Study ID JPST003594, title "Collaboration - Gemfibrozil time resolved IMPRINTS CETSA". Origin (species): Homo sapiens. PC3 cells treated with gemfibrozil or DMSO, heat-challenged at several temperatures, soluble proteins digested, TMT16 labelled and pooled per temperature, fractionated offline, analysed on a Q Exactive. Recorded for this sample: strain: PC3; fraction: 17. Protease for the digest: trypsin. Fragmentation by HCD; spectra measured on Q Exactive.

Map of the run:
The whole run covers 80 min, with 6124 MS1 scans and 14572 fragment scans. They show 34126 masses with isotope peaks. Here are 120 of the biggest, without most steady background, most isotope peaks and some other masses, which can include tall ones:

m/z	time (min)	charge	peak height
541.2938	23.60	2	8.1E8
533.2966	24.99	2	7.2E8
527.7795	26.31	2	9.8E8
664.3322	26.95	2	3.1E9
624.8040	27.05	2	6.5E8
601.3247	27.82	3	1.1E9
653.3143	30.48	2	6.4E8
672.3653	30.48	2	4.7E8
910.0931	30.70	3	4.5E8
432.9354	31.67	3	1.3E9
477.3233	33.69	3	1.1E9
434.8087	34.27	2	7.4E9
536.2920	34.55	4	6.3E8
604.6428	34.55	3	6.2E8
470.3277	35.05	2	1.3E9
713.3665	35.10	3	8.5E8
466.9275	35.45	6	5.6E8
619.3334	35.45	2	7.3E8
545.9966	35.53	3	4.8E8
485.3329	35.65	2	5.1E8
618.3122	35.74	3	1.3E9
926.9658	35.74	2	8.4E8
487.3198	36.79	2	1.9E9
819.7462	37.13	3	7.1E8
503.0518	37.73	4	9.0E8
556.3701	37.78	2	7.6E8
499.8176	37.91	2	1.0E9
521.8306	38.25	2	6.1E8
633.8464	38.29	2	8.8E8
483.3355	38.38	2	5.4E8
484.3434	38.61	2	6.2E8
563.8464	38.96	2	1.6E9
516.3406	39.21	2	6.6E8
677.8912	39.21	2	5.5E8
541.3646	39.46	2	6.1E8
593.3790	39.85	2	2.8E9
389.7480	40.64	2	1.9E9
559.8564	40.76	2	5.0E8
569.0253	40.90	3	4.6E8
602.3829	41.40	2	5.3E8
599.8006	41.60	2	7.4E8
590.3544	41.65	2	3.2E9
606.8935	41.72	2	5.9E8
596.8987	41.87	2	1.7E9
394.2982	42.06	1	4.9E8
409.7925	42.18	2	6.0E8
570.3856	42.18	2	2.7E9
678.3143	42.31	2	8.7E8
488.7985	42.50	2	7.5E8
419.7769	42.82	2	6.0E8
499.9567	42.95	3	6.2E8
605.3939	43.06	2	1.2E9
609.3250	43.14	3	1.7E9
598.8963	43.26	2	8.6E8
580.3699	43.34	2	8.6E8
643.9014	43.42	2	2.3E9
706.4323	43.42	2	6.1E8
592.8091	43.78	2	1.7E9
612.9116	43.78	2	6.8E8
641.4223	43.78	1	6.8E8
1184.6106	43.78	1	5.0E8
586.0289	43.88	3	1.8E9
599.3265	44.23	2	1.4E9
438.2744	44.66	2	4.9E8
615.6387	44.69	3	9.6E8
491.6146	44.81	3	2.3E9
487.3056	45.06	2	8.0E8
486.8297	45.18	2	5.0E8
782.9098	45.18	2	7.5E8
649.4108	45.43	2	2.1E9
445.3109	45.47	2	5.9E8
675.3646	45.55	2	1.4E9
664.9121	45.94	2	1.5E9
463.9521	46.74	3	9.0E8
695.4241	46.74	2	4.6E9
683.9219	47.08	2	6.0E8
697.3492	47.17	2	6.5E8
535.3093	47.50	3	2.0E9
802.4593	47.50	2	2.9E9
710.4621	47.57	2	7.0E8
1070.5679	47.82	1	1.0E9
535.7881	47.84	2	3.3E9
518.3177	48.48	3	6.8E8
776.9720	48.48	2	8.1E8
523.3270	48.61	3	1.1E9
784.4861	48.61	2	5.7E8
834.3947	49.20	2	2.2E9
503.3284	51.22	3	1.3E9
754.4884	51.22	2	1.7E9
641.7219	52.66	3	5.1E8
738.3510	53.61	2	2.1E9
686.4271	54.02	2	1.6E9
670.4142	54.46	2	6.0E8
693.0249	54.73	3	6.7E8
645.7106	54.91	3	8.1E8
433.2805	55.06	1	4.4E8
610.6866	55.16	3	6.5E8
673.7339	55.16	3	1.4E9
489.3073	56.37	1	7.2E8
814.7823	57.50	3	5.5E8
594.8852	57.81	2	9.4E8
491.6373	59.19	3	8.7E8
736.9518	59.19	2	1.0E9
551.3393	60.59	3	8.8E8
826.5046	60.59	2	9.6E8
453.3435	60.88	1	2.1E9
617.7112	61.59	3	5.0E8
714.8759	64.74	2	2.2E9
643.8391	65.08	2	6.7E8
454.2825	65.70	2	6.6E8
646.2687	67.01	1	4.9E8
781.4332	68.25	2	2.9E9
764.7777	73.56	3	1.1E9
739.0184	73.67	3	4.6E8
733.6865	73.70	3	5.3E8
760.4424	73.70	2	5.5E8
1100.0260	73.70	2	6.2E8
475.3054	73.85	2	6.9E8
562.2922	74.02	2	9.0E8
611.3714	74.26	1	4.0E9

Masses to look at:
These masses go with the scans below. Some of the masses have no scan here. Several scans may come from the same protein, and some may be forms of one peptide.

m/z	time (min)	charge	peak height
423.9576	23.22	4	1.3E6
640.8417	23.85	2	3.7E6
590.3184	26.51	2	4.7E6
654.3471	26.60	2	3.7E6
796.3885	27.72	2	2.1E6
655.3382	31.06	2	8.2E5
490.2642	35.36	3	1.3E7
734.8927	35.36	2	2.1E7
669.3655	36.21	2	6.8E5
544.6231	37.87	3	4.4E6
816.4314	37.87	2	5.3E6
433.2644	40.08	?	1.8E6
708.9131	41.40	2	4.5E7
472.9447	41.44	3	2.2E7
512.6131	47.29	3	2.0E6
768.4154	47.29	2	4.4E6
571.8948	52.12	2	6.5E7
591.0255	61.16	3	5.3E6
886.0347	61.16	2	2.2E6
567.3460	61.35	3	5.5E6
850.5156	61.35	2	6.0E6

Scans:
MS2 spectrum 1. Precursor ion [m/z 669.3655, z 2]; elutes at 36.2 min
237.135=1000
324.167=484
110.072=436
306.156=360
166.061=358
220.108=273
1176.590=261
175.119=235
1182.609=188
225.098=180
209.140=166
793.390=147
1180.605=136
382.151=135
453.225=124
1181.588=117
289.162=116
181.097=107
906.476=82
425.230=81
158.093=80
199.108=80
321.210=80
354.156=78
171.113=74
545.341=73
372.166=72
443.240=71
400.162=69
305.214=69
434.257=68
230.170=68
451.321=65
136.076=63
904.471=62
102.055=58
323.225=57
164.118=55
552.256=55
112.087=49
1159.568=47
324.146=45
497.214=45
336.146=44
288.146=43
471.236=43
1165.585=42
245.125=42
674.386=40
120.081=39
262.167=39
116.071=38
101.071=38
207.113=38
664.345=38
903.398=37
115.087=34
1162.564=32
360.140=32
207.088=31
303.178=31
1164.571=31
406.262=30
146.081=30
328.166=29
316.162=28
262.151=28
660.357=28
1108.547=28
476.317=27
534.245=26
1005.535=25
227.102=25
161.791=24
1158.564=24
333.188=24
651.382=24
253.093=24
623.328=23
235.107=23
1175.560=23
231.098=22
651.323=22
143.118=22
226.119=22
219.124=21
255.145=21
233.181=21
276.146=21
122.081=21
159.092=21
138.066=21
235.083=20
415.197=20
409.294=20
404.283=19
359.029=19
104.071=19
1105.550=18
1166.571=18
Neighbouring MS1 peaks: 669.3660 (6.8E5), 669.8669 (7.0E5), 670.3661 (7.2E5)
Sequences that fit:
1) (tmtpro)-ETEELVASR: 90%
Protein: Guanine nucleotide exchange protein SMCR8 (SMCR8, Q8TEV9)
Fragment matches:
102.055 → imm(E)
112.087 → imm(R-NH3)
158.093 → y1-NH3
175.119 → y1
245.125 → y2-NH3
262.151 → y2
305.214 → whole tag
316.162 → y3-NH3
333.188 → y3
406.262 → a1
434.257 → b1
545.341 → y5
660.357 → prec-H2O++
664.345 → b3
674.386 → y6
793.390 → b4
904.471 → y8
906.476 → b5
1005.535 → b6

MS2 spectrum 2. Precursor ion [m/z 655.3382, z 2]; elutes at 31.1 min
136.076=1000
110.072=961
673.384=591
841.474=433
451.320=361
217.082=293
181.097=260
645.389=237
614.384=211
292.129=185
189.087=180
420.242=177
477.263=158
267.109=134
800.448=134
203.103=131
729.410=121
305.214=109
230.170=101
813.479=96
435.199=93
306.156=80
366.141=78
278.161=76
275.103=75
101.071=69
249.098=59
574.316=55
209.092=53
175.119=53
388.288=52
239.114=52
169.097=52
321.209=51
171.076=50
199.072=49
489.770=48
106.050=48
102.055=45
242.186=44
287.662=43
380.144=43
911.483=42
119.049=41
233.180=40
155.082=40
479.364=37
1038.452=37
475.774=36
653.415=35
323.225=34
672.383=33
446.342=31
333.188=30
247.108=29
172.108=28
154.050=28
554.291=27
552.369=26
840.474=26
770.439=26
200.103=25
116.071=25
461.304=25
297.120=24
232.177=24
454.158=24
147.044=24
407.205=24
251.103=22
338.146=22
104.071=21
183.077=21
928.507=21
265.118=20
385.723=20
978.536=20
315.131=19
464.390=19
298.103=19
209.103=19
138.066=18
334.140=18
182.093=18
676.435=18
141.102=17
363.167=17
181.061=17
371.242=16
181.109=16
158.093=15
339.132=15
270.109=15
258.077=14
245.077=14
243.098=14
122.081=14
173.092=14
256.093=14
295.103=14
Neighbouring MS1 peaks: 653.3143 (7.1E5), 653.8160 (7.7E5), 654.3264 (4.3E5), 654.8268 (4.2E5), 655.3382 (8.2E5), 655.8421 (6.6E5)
Sequences that fit:
1) (tmtpro)-DGPVPAHEPS: 99%
Protein: Coiled-coil domain-containing protein 9 (CCDC9, Q9Y3X0)
Fragment matches:
102.055 → imm(E)
106.050 → y1
110.072 → imm(H)
203.103 → y2
305.214 → whole tag
306.156 → internal-PAH
338.146 → internal-AHE
420.242 → b1
435.199 → internal-PAHE
477.263 → b2
489.770 → b7++
554.291 → b8++
574.316 → b3
645.389 → a4
673.384 → b4
770.439 → b5
813.479 → a6
841.474 → b6
978.536 → b7

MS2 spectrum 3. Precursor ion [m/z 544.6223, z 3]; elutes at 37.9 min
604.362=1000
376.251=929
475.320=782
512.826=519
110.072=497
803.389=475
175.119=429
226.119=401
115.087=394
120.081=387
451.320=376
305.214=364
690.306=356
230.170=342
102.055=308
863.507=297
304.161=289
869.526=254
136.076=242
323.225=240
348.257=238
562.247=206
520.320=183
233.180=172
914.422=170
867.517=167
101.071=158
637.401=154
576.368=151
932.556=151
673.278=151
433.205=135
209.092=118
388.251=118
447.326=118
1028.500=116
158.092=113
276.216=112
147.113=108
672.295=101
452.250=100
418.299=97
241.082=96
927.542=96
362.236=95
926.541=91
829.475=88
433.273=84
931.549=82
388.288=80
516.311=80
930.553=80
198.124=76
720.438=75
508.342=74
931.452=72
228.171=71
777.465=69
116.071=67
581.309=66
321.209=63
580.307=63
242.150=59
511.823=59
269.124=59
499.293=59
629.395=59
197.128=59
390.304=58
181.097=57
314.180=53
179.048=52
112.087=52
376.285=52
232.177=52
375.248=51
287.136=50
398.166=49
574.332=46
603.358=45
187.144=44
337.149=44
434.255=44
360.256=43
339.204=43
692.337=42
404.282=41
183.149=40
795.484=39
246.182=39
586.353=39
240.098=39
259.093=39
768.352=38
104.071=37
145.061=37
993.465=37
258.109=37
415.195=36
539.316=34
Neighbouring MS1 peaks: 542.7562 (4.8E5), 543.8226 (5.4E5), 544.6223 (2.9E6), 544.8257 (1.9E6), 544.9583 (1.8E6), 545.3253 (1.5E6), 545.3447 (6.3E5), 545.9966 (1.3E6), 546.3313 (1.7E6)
Sequences that fit:
1) (tmtpro)-AVEPQLQEEER: 99%
Protein: Phospholipid transfer protein (PLTP, P55058)
Fragment matches:
101.071 → imm(Q)
102.055 → imm(E)
112.087 → imm(R-NH3)
158.092 → y1-NH3
175.119 → y1
287.136 → y2-NH3
304.161 → y2
305.214 → whole tag
339.204 → internal-PQL
348.257 → a1
376.251 → b1
415.195 → y3-H2O
433.205 → y3
447.326 → a2
475.320 → b2
562.247 → y4
576.368 → a3
586.353 → b3-H2O
604.362 → b3
672.295 → y5-H2O
673.278 → y5-NH3
690.306 → y5
803.389 → y6
829.475 → b5
914.422 → y7-NH3
931.452 → y7
1028.500 → y8

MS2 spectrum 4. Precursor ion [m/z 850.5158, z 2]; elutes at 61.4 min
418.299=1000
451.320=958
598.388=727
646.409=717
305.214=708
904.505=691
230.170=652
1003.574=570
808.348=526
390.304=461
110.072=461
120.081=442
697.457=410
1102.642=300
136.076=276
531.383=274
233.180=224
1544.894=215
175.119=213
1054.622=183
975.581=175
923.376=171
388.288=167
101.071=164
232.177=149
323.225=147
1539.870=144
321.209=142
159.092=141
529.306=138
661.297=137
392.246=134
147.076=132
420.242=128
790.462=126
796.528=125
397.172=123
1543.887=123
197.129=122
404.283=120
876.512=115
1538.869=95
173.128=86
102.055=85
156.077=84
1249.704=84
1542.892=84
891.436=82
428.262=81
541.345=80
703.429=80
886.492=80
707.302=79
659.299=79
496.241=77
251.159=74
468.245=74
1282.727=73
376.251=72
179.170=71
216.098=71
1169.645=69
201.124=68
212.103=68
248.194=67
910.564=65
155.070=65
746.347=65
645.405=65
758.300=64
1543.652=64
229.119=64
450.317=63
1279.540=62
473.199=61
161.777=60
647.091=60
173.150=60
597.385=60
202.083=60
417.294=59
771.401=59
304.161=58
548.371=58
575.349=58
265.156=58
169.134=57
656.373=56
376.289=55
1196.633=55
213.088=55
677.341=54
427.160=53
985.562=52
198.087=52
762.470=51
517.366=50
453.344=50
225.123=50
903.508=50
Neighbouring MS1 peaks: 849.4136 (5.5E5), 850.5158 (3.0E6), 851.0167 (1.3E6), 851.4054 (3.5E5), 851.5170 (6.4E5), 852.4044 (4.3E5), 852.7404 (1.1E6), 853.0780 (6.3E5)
Sequences that fit:
1) (tmtpro)-LLDGSNVVFK(tmtpro): 99%
Protein: Prefoldin subunit 6 (PFDN6, O15212)
Fragment matches:
120.081 → imm(F)
201.124 → internal-LD-CO
202.083 → internal-SN
229.119 → internal-LD
305.214 → whole tag
390.304 → a1
418.299 → b1
451.320 → y1
531.383 → b2
598.388 → y2
646.409 → b3
697.457 → y3
703.429 → b4
762.470 → a5
790.462 → b5
796.528 → y4
876.512 → a6
886.492 → b6-H2O
904.505 → b6
910.564 → y5
975.581 → a7
985.562 → b7-H2O
1003.574 → b7
1054.622 → y7
1102.642 → b8
1169.645 → y8
1249.704 → b9
1282.727 → y9

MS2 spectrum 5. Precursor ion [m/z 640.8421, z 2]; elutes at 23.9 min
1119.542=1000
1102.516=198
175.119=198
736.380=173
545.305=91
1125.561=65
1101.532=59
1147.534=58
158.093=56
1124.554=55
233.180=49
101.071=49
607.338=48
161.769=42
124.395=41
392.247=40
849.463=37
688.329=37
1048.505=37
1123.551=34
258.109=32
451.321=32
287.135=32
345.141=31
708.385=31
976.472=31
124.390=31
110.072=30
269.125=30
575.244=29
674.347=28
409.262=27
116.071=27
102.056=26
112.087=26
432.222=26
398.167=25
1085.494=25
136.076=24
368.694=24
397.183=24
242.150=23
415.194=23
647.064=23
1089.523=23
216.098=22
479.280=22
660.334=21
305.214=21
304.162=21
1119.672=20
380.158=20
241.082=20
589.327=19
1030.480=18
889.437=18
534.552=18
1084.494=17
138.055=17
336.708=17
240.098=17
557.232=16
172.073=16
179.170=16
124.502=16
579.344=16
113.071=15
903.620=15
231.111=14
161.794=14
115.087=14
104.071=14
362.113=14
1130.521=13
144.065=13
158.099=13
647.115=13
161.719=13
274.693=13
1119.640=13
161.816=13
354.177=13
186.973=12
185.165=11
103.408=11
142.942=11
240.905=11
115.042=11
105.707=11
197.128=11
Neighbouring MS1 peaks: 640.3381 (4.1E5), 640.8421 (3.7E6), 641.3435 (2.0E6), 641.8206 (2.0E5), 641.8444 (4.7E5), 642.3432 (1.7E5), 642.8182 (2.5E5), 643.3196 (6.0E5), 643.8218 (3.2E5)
Sequences that fit:
1) (tmtpro)-SSQEIQER: 99%
Protein: Opioid growth factor receptor (OGFR, Q9NZT2)
Fragment matches:
101.071 → imm(Q)
102.056 → imm(E)
112.087 → imm(R-NH3)
158.093 → y1-NH3
175.119 → y1
287.135 → y2-NH3
304.162 → y2
305.214 → whole tag
345.141 → internal-SQE
392.247 → b1
415.194 → y3-NH3
432.222 → y3
479.280 → b2
545.305 → y4
579.344 → a3
589.327 → b3-H2O
607.338 → b3
674.347 → y5
708.385 → a4
736.380 → b4
849.463 → b5
889.437 → y7

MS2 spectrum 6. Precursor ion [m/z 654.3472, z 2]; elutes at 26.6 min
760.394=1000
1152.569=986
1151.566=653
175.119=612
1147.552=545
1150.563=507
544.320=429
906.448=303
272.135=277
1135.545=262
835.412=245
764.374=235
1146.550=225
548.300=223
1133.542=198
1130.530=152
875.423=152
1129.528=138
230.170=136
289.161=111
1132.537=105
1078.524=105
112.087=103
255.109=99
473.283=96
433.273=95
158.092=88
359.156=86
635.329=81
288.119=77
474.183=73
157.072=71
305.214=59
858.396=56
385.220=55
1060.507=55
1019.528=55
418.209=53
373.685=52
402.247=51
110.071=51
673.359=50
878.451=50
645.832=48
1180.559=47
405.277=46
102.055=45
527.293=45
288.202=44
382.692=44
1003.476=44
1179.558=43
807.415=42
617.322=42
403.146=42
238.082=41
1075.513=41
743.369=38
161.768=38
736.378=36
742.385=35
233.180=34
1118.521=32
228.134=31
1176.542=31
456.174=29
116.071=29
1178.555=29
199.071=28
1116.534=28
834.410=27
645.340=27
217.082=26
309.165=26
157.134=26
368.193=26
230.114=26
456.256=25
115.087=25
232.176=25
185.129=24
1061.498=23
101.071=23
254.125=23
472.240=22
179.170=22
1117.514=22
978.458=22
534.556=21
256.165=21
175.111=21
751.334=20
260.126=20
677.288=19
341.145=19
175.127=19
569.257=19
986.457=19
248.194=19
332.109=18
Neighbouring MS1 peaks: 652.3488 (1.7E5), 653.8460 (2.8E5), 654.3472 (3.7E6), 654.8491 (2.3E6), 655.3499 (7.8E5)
Sequences that fit:
1) (tmtpro)-QDSEAAINR: 99%
Protein: Ferritin heavy chain (FTH1, P02794)
Fragment matches:
101.071 → imm(Q)
102.055 → imm(E)
112.087 → imm(R-NH3)
157.134 → internal-AI-CO
158.092 → y1-NH3
175.119 → y1
185.129 → internal-AI
199.071 → internal-SE-H2O
217.082 → internal-SE
228.134 → internal-IN
256.165 → internal-AAI
272.135 → y2-NH3
288.119 → internal-SEA
289.161 → y2
305.214 → whole tag
332.109 → internal-DSE
359.156 → internal-SEAA
385.220 → y3-NH3
402.247 → y3
403.146 → internal-DSEA
405.277 → a1
433.273 → b1
456.256 → y4-NH3
473.283 → y4
527.293 → y5-NH3
544.320 → y5
548.300 → b2
617.322 → b3-H2O
635.329 → b3
645.340 → prec-H2O++
645.832 → prec-NH3++
673.359 → y6
736.378 → a4
742.385 → y7-H2O
743.369 → y7-NH3
760.394 → y7
764.374 → b4
807.415 → a5
835.412 → b5
858.396 → y8-NH3
875.423 → y8
878.451 → a6
906.448 → b6
1019.528 → b7

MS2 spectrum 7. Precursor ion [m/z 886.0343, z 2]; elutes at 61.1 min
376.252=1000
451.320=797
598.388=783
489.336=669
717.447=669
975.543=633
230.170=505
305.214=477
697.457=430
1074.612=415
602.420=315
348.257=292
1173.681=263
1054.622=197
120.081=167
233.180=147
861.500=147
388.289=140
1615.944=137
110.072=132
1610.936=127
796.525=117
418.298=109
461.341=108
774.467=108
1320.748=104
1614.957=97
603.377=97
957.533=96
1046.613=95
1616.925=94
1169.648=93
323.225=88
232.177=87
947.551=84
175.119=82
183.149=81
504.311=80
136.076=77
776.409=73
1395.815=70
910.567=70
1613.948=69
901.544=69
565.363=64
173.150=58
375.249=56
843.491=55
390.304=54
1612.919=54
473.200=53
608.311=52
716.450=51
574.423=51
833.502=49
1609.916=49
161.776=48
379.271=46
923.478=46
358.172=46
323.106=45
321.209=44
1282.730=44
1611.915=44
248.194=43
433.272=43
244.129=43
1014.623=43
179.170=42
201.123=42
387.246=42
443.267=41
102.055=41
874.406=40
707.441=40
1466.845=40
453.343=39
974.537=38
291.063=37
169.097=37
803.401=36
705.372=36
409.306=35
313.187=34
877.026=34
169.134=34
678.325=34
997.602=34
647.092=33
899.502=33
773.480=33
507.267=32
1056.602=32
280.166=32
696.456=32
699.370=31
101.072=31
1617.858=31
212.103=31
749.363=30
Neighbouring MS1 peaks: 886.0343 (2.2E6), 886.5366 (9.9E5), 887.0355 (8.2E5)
Against scan 4, the neutral mass is about 71.04 Da heavier. Recurring here: that scan's y1, y2, y3, y4, y5, y7, y8 and y9. Shifted by that mass: scan 4's b1 to 489.336 (b2 here), b2 to 602.420 (b3 here), b3 to 717.447 (b4 here), b4 to 774.467 (b5 here), b5 to 861.500 (b6 here).
Sequences that fit:
1) (tmtpro)-ALLDGSNVVFK(tmtpro): 99%
Protein: Prefoldin subunit 6 (PFDN6, O15212)
Fragment matches:
120.081 → imm(F)
305.214 → whole tag
313.187 → internal-NVV
348.257 → a1
358.172 → internal-GSNV
376.252 → b1
451.320 → y1
461.341 → a2
489.336 → b2
574.423 → a3
598.388 → y2
602.420 → b3
697.457 → y3
717.447 → b4
774.467 → b5
796.525 → y4
833.502 → a6
843.491 → b6-H2O
861.500 → b6
877.026 → prec-H2O++
910.567 → y5
947.551 → a7
957.533 → b7-H2O
975.543 → b7
997.602 → y6
1046.613 → a8
1054.622 → y7
1056.602 → b8-H2O
1074.612 → b8
1169.648 → y8
1173.681 → b9
1282.730 → y9
1320.748 → b10
1395.815 → y10

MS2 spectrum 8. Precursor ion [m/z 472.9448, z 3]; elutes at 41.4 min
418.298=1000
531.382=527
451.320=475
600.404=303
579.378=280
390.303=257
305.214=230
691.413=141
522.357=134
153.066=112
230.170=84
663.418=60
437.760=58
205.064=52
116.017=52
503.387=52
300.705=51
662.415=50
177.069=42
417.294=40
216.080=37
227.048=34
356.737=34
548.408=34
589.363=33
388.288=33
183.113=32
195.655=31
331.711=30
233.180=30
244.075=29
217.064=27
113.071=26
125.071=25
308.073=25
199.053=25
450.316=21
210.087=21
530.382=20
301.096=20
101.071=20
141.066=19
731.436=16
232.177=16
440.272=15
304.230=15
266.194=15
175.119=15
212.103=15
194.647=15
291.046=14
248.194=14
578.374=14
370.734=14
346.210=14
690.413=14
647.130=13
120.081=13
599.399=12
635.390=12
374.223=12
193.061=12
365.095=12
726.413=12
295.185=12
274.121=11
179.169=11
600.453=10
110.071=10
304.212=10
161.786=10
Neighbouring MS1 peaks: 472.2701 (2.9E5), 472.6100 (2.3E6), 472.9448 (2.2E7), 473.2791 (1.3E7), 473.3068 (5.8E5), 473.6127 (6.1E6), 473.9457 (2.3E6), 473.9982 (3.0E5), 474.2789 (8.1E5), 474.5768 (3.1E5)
Sequences that fit:
1) (tmtpro)-IIC(cam)M(ox)GAK(tmtpro): 99%
Protein: Gamma-glutamylcyclotransferase (GGCT, O75223)
Fragment matches:
177.069 → internal-M(ox)G-CO
205.064 → internal-M(ox)G
274.121 → internal-IC(cam)
305.214 → whole tag
308.073 → internal-C(cam)M(ox)
365.095 → internal-C(cam)M(ox)G
390.303 → a1
418.298 → b1
451.320 → y1
503.387 → a2
522.357 → y2
531.382 → b2
579.378 → y3
662.415 → y4-CH4SO
663.418 → a3
691.413 → b3
726.413 → y4

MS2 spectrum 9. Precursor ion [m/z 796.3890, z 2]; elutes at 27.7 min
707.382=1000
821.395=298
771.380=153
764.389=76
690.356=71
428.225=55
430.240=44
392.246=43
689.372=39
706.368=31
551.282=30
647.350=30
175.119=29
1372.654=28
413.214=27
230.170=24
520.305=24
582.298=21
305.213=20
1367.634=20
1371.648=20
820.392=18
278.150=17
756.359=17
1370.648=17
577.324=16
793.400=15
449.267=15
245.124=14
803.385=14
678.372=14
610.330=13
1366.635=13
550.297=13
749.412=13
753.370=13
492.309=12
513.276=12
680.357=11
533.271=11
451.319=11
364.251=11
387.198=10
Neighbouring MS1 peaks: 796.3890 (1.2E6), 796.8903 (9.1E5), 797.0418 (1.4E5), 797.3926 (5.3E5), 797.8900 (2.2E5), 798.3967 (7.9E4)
Sequences that fit:
1) (tmtpro)-SGAGEDPPM(ox)PASR: 99%
Protein: Transforming acidic coiled-coil-containing protein 3 (TACC3, Q9Y6A5)
Fragment matches:
175.119 → y1
245.124 → y2-NH3
305.213 → whole tag
364.251 → a1
392.246 → b1
413.214 → y4-NH3
430.240 → y4
449.267 → b2
492.309 → a3
513.276 → y5-CH4SO
520.305 → b3
577.324 → b4
610.330 → y6-CH4SO
678.372 → a5
706.368 → b5
707.382 → y7-CH4SO
753.370 → y7-H2O
764.389 → prec-CH4SO++
771.380 → y7
793.400 → a6
803.385 → b6-H2O
821.395 → b6

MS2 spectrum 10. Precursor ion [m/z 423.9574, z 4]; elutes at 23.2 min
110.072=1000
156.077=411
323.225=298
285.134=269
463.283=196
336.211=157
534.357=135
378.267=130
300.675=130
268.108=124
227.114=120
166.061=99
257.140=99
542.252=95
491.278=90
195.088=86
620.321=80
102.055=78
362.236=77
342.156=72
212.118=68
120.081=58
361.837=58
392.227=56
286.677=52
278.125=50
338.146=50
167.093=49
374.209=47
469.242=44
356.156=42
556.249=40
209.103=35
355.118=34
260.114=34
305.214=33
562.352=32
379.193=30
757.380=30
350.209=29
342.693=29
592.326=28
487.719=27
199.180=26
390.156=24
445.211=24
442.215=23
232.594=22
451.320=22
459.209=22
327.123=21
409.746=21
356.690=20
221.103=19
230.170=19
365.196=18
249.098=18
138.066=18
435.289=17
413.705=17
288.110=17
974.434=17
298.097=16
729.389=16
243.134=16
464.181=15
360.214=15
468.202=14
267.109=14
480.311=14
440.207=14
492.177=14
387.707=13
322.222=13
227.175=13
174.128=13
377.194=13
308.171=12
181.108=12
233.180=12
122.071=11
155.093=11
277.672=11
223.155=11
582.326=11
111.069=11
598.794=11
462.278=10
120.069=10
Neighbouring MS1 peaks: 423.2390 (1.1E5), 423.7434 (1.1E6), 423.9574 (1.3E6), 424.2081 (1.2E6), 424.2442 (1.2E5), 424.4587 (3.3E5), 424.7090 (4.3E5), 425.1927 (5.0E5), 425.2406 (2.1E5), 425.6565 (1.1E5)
Sequences that fit:
1) (tmtpro)-GEEHC(cam)GHLIEAH: 99%
Protein: Cytochrome c oxidase copper chaperone (COX17, Q14061)
Fragment matches:
102.055 → imm(E)
110.072 → imm(H)
138.066 → y1-H2O
156.077 → y1
167.093 → internal-GH-CO
195.088 → internal-GH
199.180 → internal-LI-CO
209.103 → y2-H2O
227.114 → y2
227.175 → internal-LI
243.134 → internal-IE
249.098 → internal-EH-H2O
267.109 → internal-EH
298.097 → internal-HC(cam)
305.214 → whole tag
308.171 → internal-GHL
338.146 → y3-H2O
355.118 → internal-HC(cam)G
356.156 → y3
362.236 → b1
379.193 → b4++
459.209 → b5++
463.283 → a2
468.202 → internal-C(cam)GHL
469.242 → y4
487.719 → b6++
491.278 → b2
492.177 → internal-HC(cam)GH
556.249 → b7++
582.326 → y5
592.326 → a3
620.321 → b3
729.389 → a4
757.380 → b4
974.434 → b6

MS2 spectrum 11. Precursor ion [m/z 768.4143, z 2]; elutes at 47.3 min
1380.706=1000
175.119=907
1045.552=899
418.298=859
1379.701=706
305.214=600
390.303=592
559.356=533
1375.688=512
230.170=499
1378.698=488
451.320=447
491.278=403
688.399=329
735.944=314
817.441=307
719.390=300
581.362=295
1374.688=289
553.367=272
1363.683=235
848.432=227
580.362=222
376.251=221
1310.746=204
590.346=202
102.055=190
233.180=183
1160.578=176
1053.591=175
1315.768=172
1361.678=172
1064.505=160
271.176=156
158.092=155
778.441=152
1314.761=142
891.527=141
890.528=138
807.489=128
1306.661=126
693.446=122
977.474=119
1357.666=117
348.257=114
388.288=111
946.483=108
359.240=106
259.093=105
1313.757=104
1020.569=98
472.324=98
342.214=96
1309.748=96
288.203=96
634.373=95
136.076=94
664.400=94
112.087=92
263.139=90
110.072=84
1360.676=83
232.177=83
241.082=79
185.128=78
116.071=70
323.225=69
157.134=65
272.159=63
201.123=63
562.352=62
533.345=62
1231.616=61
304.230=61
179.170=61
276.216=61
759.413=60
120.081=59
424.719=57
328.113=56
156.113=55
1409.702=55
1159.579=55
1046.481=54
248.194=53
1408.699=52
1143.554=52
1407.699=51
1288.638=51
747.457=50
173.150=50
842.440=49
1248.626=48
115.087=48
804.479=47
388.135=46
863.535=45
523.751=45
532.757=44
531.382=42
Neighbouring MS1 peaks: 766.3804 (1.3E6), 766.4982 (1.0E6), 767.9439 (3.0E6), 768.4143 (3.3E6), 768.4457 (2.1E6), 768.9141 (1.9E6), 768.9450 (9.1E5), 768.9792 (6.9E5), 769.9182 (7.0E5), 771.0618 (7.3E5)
Sequences that fit:
1) (tmtpro)-ADVEEESLALR: 99%
Protein: Proliferation marker protein Ki-67 (MKI67, P46013)
Fragment matches:
102.055 → imm(E)
112.087 → imm(R-NH3)
158.092 → y1-NH3
175.119 → y1
271.176 → y2-NH3
272.159 → internal-SLA
288.203 → y2
305.214 → whole tag
342.214 → y3-NH3
348.257 → a1
359.240 → y3
376.251 → b1
388.135 → internal-EEE
472.324 → y4
491.278 → b2
559.356 → y5
562.352 → a3
590.346 → b3
688.399 → y6
719.390 → b4
759.413 → prec-H2O++
817.441 → y7
848.432 → b5
946.483 → y8
977.474 → b6
1045.552 → y9
1064.505 → b7
1143.554 → y10-NH3
1159.579 → b8-H2O
1160.578 → y10
1248.626 → b9

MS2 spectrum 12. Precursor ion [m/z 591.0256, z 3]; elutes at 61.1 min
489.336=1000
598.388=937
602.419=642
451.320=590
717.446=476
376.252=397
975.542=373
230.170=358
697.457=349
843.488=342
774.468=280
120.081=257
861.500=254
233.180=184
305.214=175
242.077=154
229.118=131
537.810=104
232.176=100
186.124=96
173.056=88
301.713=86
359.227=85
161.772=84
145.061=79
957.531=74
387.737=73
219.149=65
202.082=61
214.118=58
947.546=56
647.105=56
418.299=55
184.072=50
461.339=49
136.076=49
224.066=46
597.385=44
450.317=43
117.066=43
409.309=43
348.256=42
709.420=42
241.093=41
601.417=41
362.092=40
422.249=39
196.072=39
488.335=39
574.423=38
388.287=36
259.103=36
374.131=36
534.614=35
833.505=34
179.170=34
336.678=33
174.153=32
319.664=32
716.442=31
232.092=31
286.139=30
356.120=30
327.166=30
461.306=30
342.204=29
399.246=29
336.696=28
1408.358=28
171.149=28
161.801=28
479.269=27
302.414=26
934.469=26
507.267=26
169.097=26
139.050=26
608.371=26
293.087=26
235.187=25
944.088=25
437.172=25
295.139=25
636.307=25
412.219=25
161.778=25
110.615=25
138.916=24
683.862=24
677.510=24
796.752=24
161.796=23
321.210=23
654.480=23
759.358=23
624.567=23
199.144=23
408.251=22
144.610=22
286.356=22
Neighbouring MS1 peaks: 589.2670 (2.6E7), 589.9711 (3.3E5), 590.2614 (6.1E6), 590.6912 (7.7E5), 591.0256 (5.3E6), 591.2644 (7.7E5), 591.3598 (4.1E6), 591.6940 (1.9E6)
The same neutral mass as scan 7, in a different charge state and at about the same time. The peaks in common include that scan's b3, b4, b5, b6, b7, y1, y2 and y3.
Sequences that fit:
1) (tmtpro)-ALLDGSNVVFK(tmtpro): 99%
Protein: Prefoldin subunit 6 (PFDN6, O15212)
Fragment matches:
117.066 → internal-GS-CO
120.081 → imm(F)
145.061 → internal-GS
171.149 → internal-VV-CO
173.056 → internal-DG
184.072 → internal-SN-H2O
186.124 → internal-NV-CO
199.144 → internal-VV
202.082 → internal-SN
214.118 → internal-NV
229.118 → internal-LD
241.093 → internal-GSN-H2O
259.103 → internal-GSN
286.139 → internal-LDG
305.214 → whole tag
342.204 → internal-LLD
348.256 → a1
374.131 → internal-DGSN
376.252 → b1
451.320 → y1
461.339 → a2
489.336 → b2
574.423 → a3
598.388 → y2
602.419 → b3
697.457 → y3
717.446 → b4
774.468 → b5
833.505 → a6
843.488 → b6-H2O
861.500 → b6
947.546 → a7
957.531 → b7-H2O
975.542 → b7

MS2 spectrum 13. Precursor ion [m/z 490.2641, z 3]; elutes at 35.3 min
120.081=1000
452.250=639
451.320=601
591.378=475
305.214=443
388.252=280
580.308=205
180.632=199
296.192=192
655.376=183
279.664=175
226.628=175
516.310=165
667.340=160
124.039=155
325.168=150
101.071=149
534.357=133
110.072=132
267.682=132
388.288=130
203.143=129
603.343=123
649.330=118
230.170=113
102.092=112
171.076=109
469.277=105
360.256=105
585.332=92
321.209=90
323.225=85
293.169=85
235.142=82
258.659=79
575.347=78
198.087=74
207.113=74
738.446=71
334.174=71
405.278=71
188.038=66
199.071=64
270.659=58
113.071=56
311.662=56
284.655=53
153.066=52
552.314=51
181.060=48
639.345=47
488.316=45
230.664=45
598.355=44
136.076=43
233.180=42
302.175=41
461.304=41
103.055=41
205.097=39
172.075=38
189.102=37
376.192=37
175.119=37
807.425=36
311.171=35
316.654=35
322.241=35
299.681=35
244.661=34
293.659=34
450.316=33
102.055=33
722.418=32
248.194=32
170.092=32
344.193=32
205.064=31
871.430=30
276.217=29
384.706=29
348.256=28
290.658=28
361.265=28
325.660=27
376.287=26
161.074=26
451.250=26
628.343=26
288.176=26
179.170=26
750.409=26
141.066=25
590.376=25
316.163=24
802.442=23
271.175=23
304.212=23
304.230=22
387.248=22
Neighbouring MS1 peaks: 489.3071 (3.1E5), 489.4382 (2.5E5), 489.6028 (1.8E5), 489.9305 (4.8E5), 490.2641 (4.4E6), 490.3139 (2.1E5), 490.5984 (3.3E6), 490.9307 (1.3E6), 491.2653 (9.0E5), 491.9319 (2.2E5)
Sequences that fit:
1) (tmtpro)-M(ox)QSFGM(ox)K(tmtpro): 99%
Protein: D-3-phosphoglycerate dehydrogenase (PHGDH, O43175)
Fragment matches:
101.071 → imm(Q)
120.081 → imm(F)
267.682 → y2-CH4SO++
299.681 → y2++
305.214 → whole tag
451.320 → y1
452.250 → b1
516.310 → b2-CH4SO
534.357 → y2-CH4SO
552.314 → a2
580.308 → b2
591.378 → y3-CH4SO
598.355 → y2
603.343 → b3-CH4SO
639.345 → a3
649.330 → b3-H2O
655.376 → y3
667.340 → b3
738.446 → y4-CH4SO
750.409 → b4-CH4SO
802.442 → y4
871.430 → b5

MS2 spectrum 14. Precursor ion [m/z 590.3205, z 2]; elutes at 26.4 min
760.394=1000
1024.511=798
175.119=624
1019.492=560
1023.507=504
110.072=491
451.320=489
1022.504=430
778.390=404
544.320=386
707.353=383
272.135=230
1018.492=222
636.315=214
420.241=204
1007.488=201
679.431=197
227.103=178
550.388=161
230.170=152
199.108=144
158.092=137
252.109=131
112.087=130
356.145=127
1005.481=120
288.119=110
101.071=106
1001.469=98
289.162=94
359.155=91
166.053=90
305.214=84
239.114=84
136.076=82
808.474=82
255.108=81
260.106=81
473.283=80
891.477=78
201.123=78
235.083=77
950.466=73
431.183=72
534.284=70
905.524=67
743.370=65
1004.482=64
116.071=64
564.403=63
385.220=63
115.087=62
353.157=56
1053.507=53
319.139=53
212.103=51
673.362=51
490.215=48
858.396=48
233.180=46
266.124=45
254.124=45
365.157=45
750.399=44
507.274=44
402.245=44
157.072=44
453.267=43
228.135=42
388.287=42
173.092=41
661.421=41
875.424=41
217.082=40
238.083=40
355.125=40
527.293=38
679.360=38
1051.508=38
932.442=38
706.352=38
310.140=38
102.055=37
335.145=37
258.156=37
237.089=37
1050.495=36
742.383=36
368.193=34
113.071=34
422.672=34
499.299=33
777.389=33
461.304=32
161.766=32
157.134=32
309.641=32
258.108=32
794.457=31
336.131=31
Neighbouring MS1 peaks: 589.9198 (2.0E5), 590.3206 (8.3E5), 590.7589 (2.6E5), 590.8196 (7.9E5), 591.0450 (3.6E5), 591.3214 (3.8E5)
Relative to scan 6, this peptide measures about 128.05 Da lighter. Shared peaks include scan 6's y1, y2, y3, y4, y5, y6 and y7. Moved by the same mass: that scan's b2 to 420.241 (b1 here), b3 to 507.274 (b2 here), b4 to 636.315 (b3 here), b5 to 707.353 (b4 here), b6 to 778.390 (b5 here).
Sequences that fit:
1) (tmtpro)-DSEAAINR: 99%
Protein: Ferritin heavy chain (FTH1, P02794) (or a close relative)
Fragment matches:
102.055 → imm(E)
112.087 → imm(R-NH3)
158.092 → y1-NH3
175.119 → y1
272.135 → y2-NH3
288.119 → internal-SEA
289.162 → y2
305.214 → whole tag
359.155 → internal-SEAA
385.220 → y3-NH3
402.245 → y3
420.241 → b1
473.283 → y4
507.274 → b2
527.293 → y5-NH3
544.320 → y5
636.315 → b3
673.362 → y6
679.360 → a4
707.353 → b4
742.383 → y7-H2O
743.370 → y7-NH3
750.399 → a5
760.394 → y7
778.390 → b5
891.477 → b6

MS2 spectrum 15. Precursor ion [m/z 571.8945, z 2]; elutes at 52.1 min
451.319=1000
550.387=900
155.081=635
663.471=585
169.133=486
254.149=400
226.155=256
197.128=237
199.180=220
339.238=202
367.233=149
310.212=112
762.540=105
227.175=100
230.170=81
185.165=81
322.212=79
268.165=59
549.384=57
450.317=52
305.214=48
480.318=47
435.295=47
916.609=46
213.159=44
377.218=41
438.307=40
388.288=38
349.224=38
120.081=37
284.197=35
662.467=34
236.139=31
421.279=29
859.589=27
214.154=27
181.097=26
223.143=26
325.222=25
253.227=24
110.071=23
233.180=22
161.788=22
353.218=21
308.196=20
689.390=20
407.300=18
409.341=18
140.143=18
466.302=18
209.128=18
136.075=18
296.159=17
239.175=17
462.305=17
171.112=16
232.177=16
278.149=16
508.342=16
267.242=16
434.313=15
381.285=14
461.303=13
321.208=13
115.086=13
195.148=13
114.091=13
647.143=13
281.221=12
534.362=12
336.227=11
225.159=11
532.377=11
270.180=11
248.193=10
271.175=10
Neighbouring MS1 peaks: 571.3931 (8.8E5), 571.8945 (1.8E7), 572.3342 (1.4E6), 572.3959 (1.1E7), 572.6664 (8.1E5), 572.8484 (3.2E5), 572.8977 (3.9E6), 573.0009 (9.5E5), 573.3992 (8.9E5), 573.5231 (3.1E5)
Sequences that fit:
1) LLGPVLVK(tmtpro): 99%
Protein: Prefoldin subunit 6 (PFDN6, O15212)
Fragment matches:
155.081 → internal-GP
169.133 → internal-PV-CO
171.112 → internal-LG
185.165 → internal-VL-CO
197.128 → internal-PV
199.180 → a2
213.159 → internal-VL
227.175 → b2
254.149 → internal-GPV
268.165 → internal-LGP
284.197 → b3
305.214 → whole tag
310.212 → internal-PVL
367.233 → internal-LGPV
451.319 → y1
462.305 → b5-H2O
480.318 → b5
532.377 → y2-H2O
550.387 → y2
663.471 → y3
762.540 → y4
859.589 → y5
916.609 → y6

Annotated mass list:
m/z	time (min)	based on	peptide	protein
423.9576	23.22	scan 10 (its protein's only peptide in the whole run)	(tmtpro)-GEEHC(cam)GHLIEAH	COX17 (rests on one peptide)
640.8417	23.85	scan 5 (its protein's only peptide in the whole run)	(tmtpro)-SSQEIQER	OGFR (rests on one peptide)
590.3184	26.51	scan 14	(tmtpro)-DSEAAINR	FTH1 (or a close relative)
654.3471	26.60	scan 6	(tmtpro)-QDSEAAINR	FTH1
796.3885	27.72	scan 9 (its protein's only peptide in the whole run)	(tmtpro)-SGAGEDPPM(ox)PASR	TACC3 (rests on one peptide)
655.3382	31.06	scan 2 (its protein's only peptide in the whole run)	(tmtpro)-DGPVPAHEPS	CCDC9 (rests on one peptide)
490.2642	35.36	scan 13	(tmtpro)-M(ox)QSFGM(ox)K(tmtpro)	PHGDH
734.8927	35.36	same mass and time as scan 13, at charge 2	(tmtpro)-M(ox)QSFGM(ox)K(tmtpro)	PHGDH
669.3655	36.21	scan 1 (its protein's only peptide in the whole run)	(tmtpro)-ETEELVASR	SMCR8 (rests on one peptide)
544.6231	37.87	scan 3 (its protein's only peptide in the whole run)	(tmtpro)-AVEPQLQEEER	PLTP (rests on one peptide)
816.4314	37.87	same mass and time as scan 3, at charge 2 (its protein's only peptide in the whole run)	(tmtpro)-AVEPQLQEEER	PLTP (rests on one peptide)
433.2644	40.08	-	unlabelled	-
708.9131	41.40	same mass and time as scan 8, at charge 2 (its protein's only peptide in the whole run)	(tmtpro)-IIC(cam)M(ox)GAK(tmtpro)	GGCT (rests on one peptide)
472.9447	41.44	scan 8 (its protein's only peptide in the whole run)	(tmtpro)-IIC(cam)M(ox)GAK(tmtpro)	GGCT (rests on one peptide)
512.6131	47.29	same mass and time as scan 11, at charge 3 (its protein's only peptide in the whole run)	(tmtpro)-ADVEEESLALR	MKI67 (rests on one peptide)
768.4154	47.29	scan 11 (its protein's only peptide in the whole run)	(tmtpro)-ADVEEESLALR	MKI67 (rests on one peptide)
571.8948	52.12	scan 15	LLGPVLVK(tmtpro)	PFDN6
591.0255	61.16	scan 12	(tmtpro)-ALLDGSNVVFK(tmtpro)	PFDN6
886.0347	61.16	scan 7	(tmtpro)-ALLDGSNVVFK(tmtpro)	PFDN6
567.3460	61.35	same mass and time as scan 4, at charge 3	(tmtpro)-LLDGSNVVFK(tmtpro)	PFDN6
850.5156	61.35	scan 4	(tmtpro)-LLDGSNVVFK(tmtpro)	PFDN6

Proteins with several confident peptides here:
- Scans 4, 7, 12 and 15: 3 peptides of Prefoldin subunit 6 (PFDN6, O15212). These scans cover residues 48-66 of its 129 residues.
- Scans 6 and 14: 2 peptides of Ferritin heavy chain (FTH1, P02794). These scans cover residues 15-23 of its 183 residues. 1 of the peptides could also come from a close relative.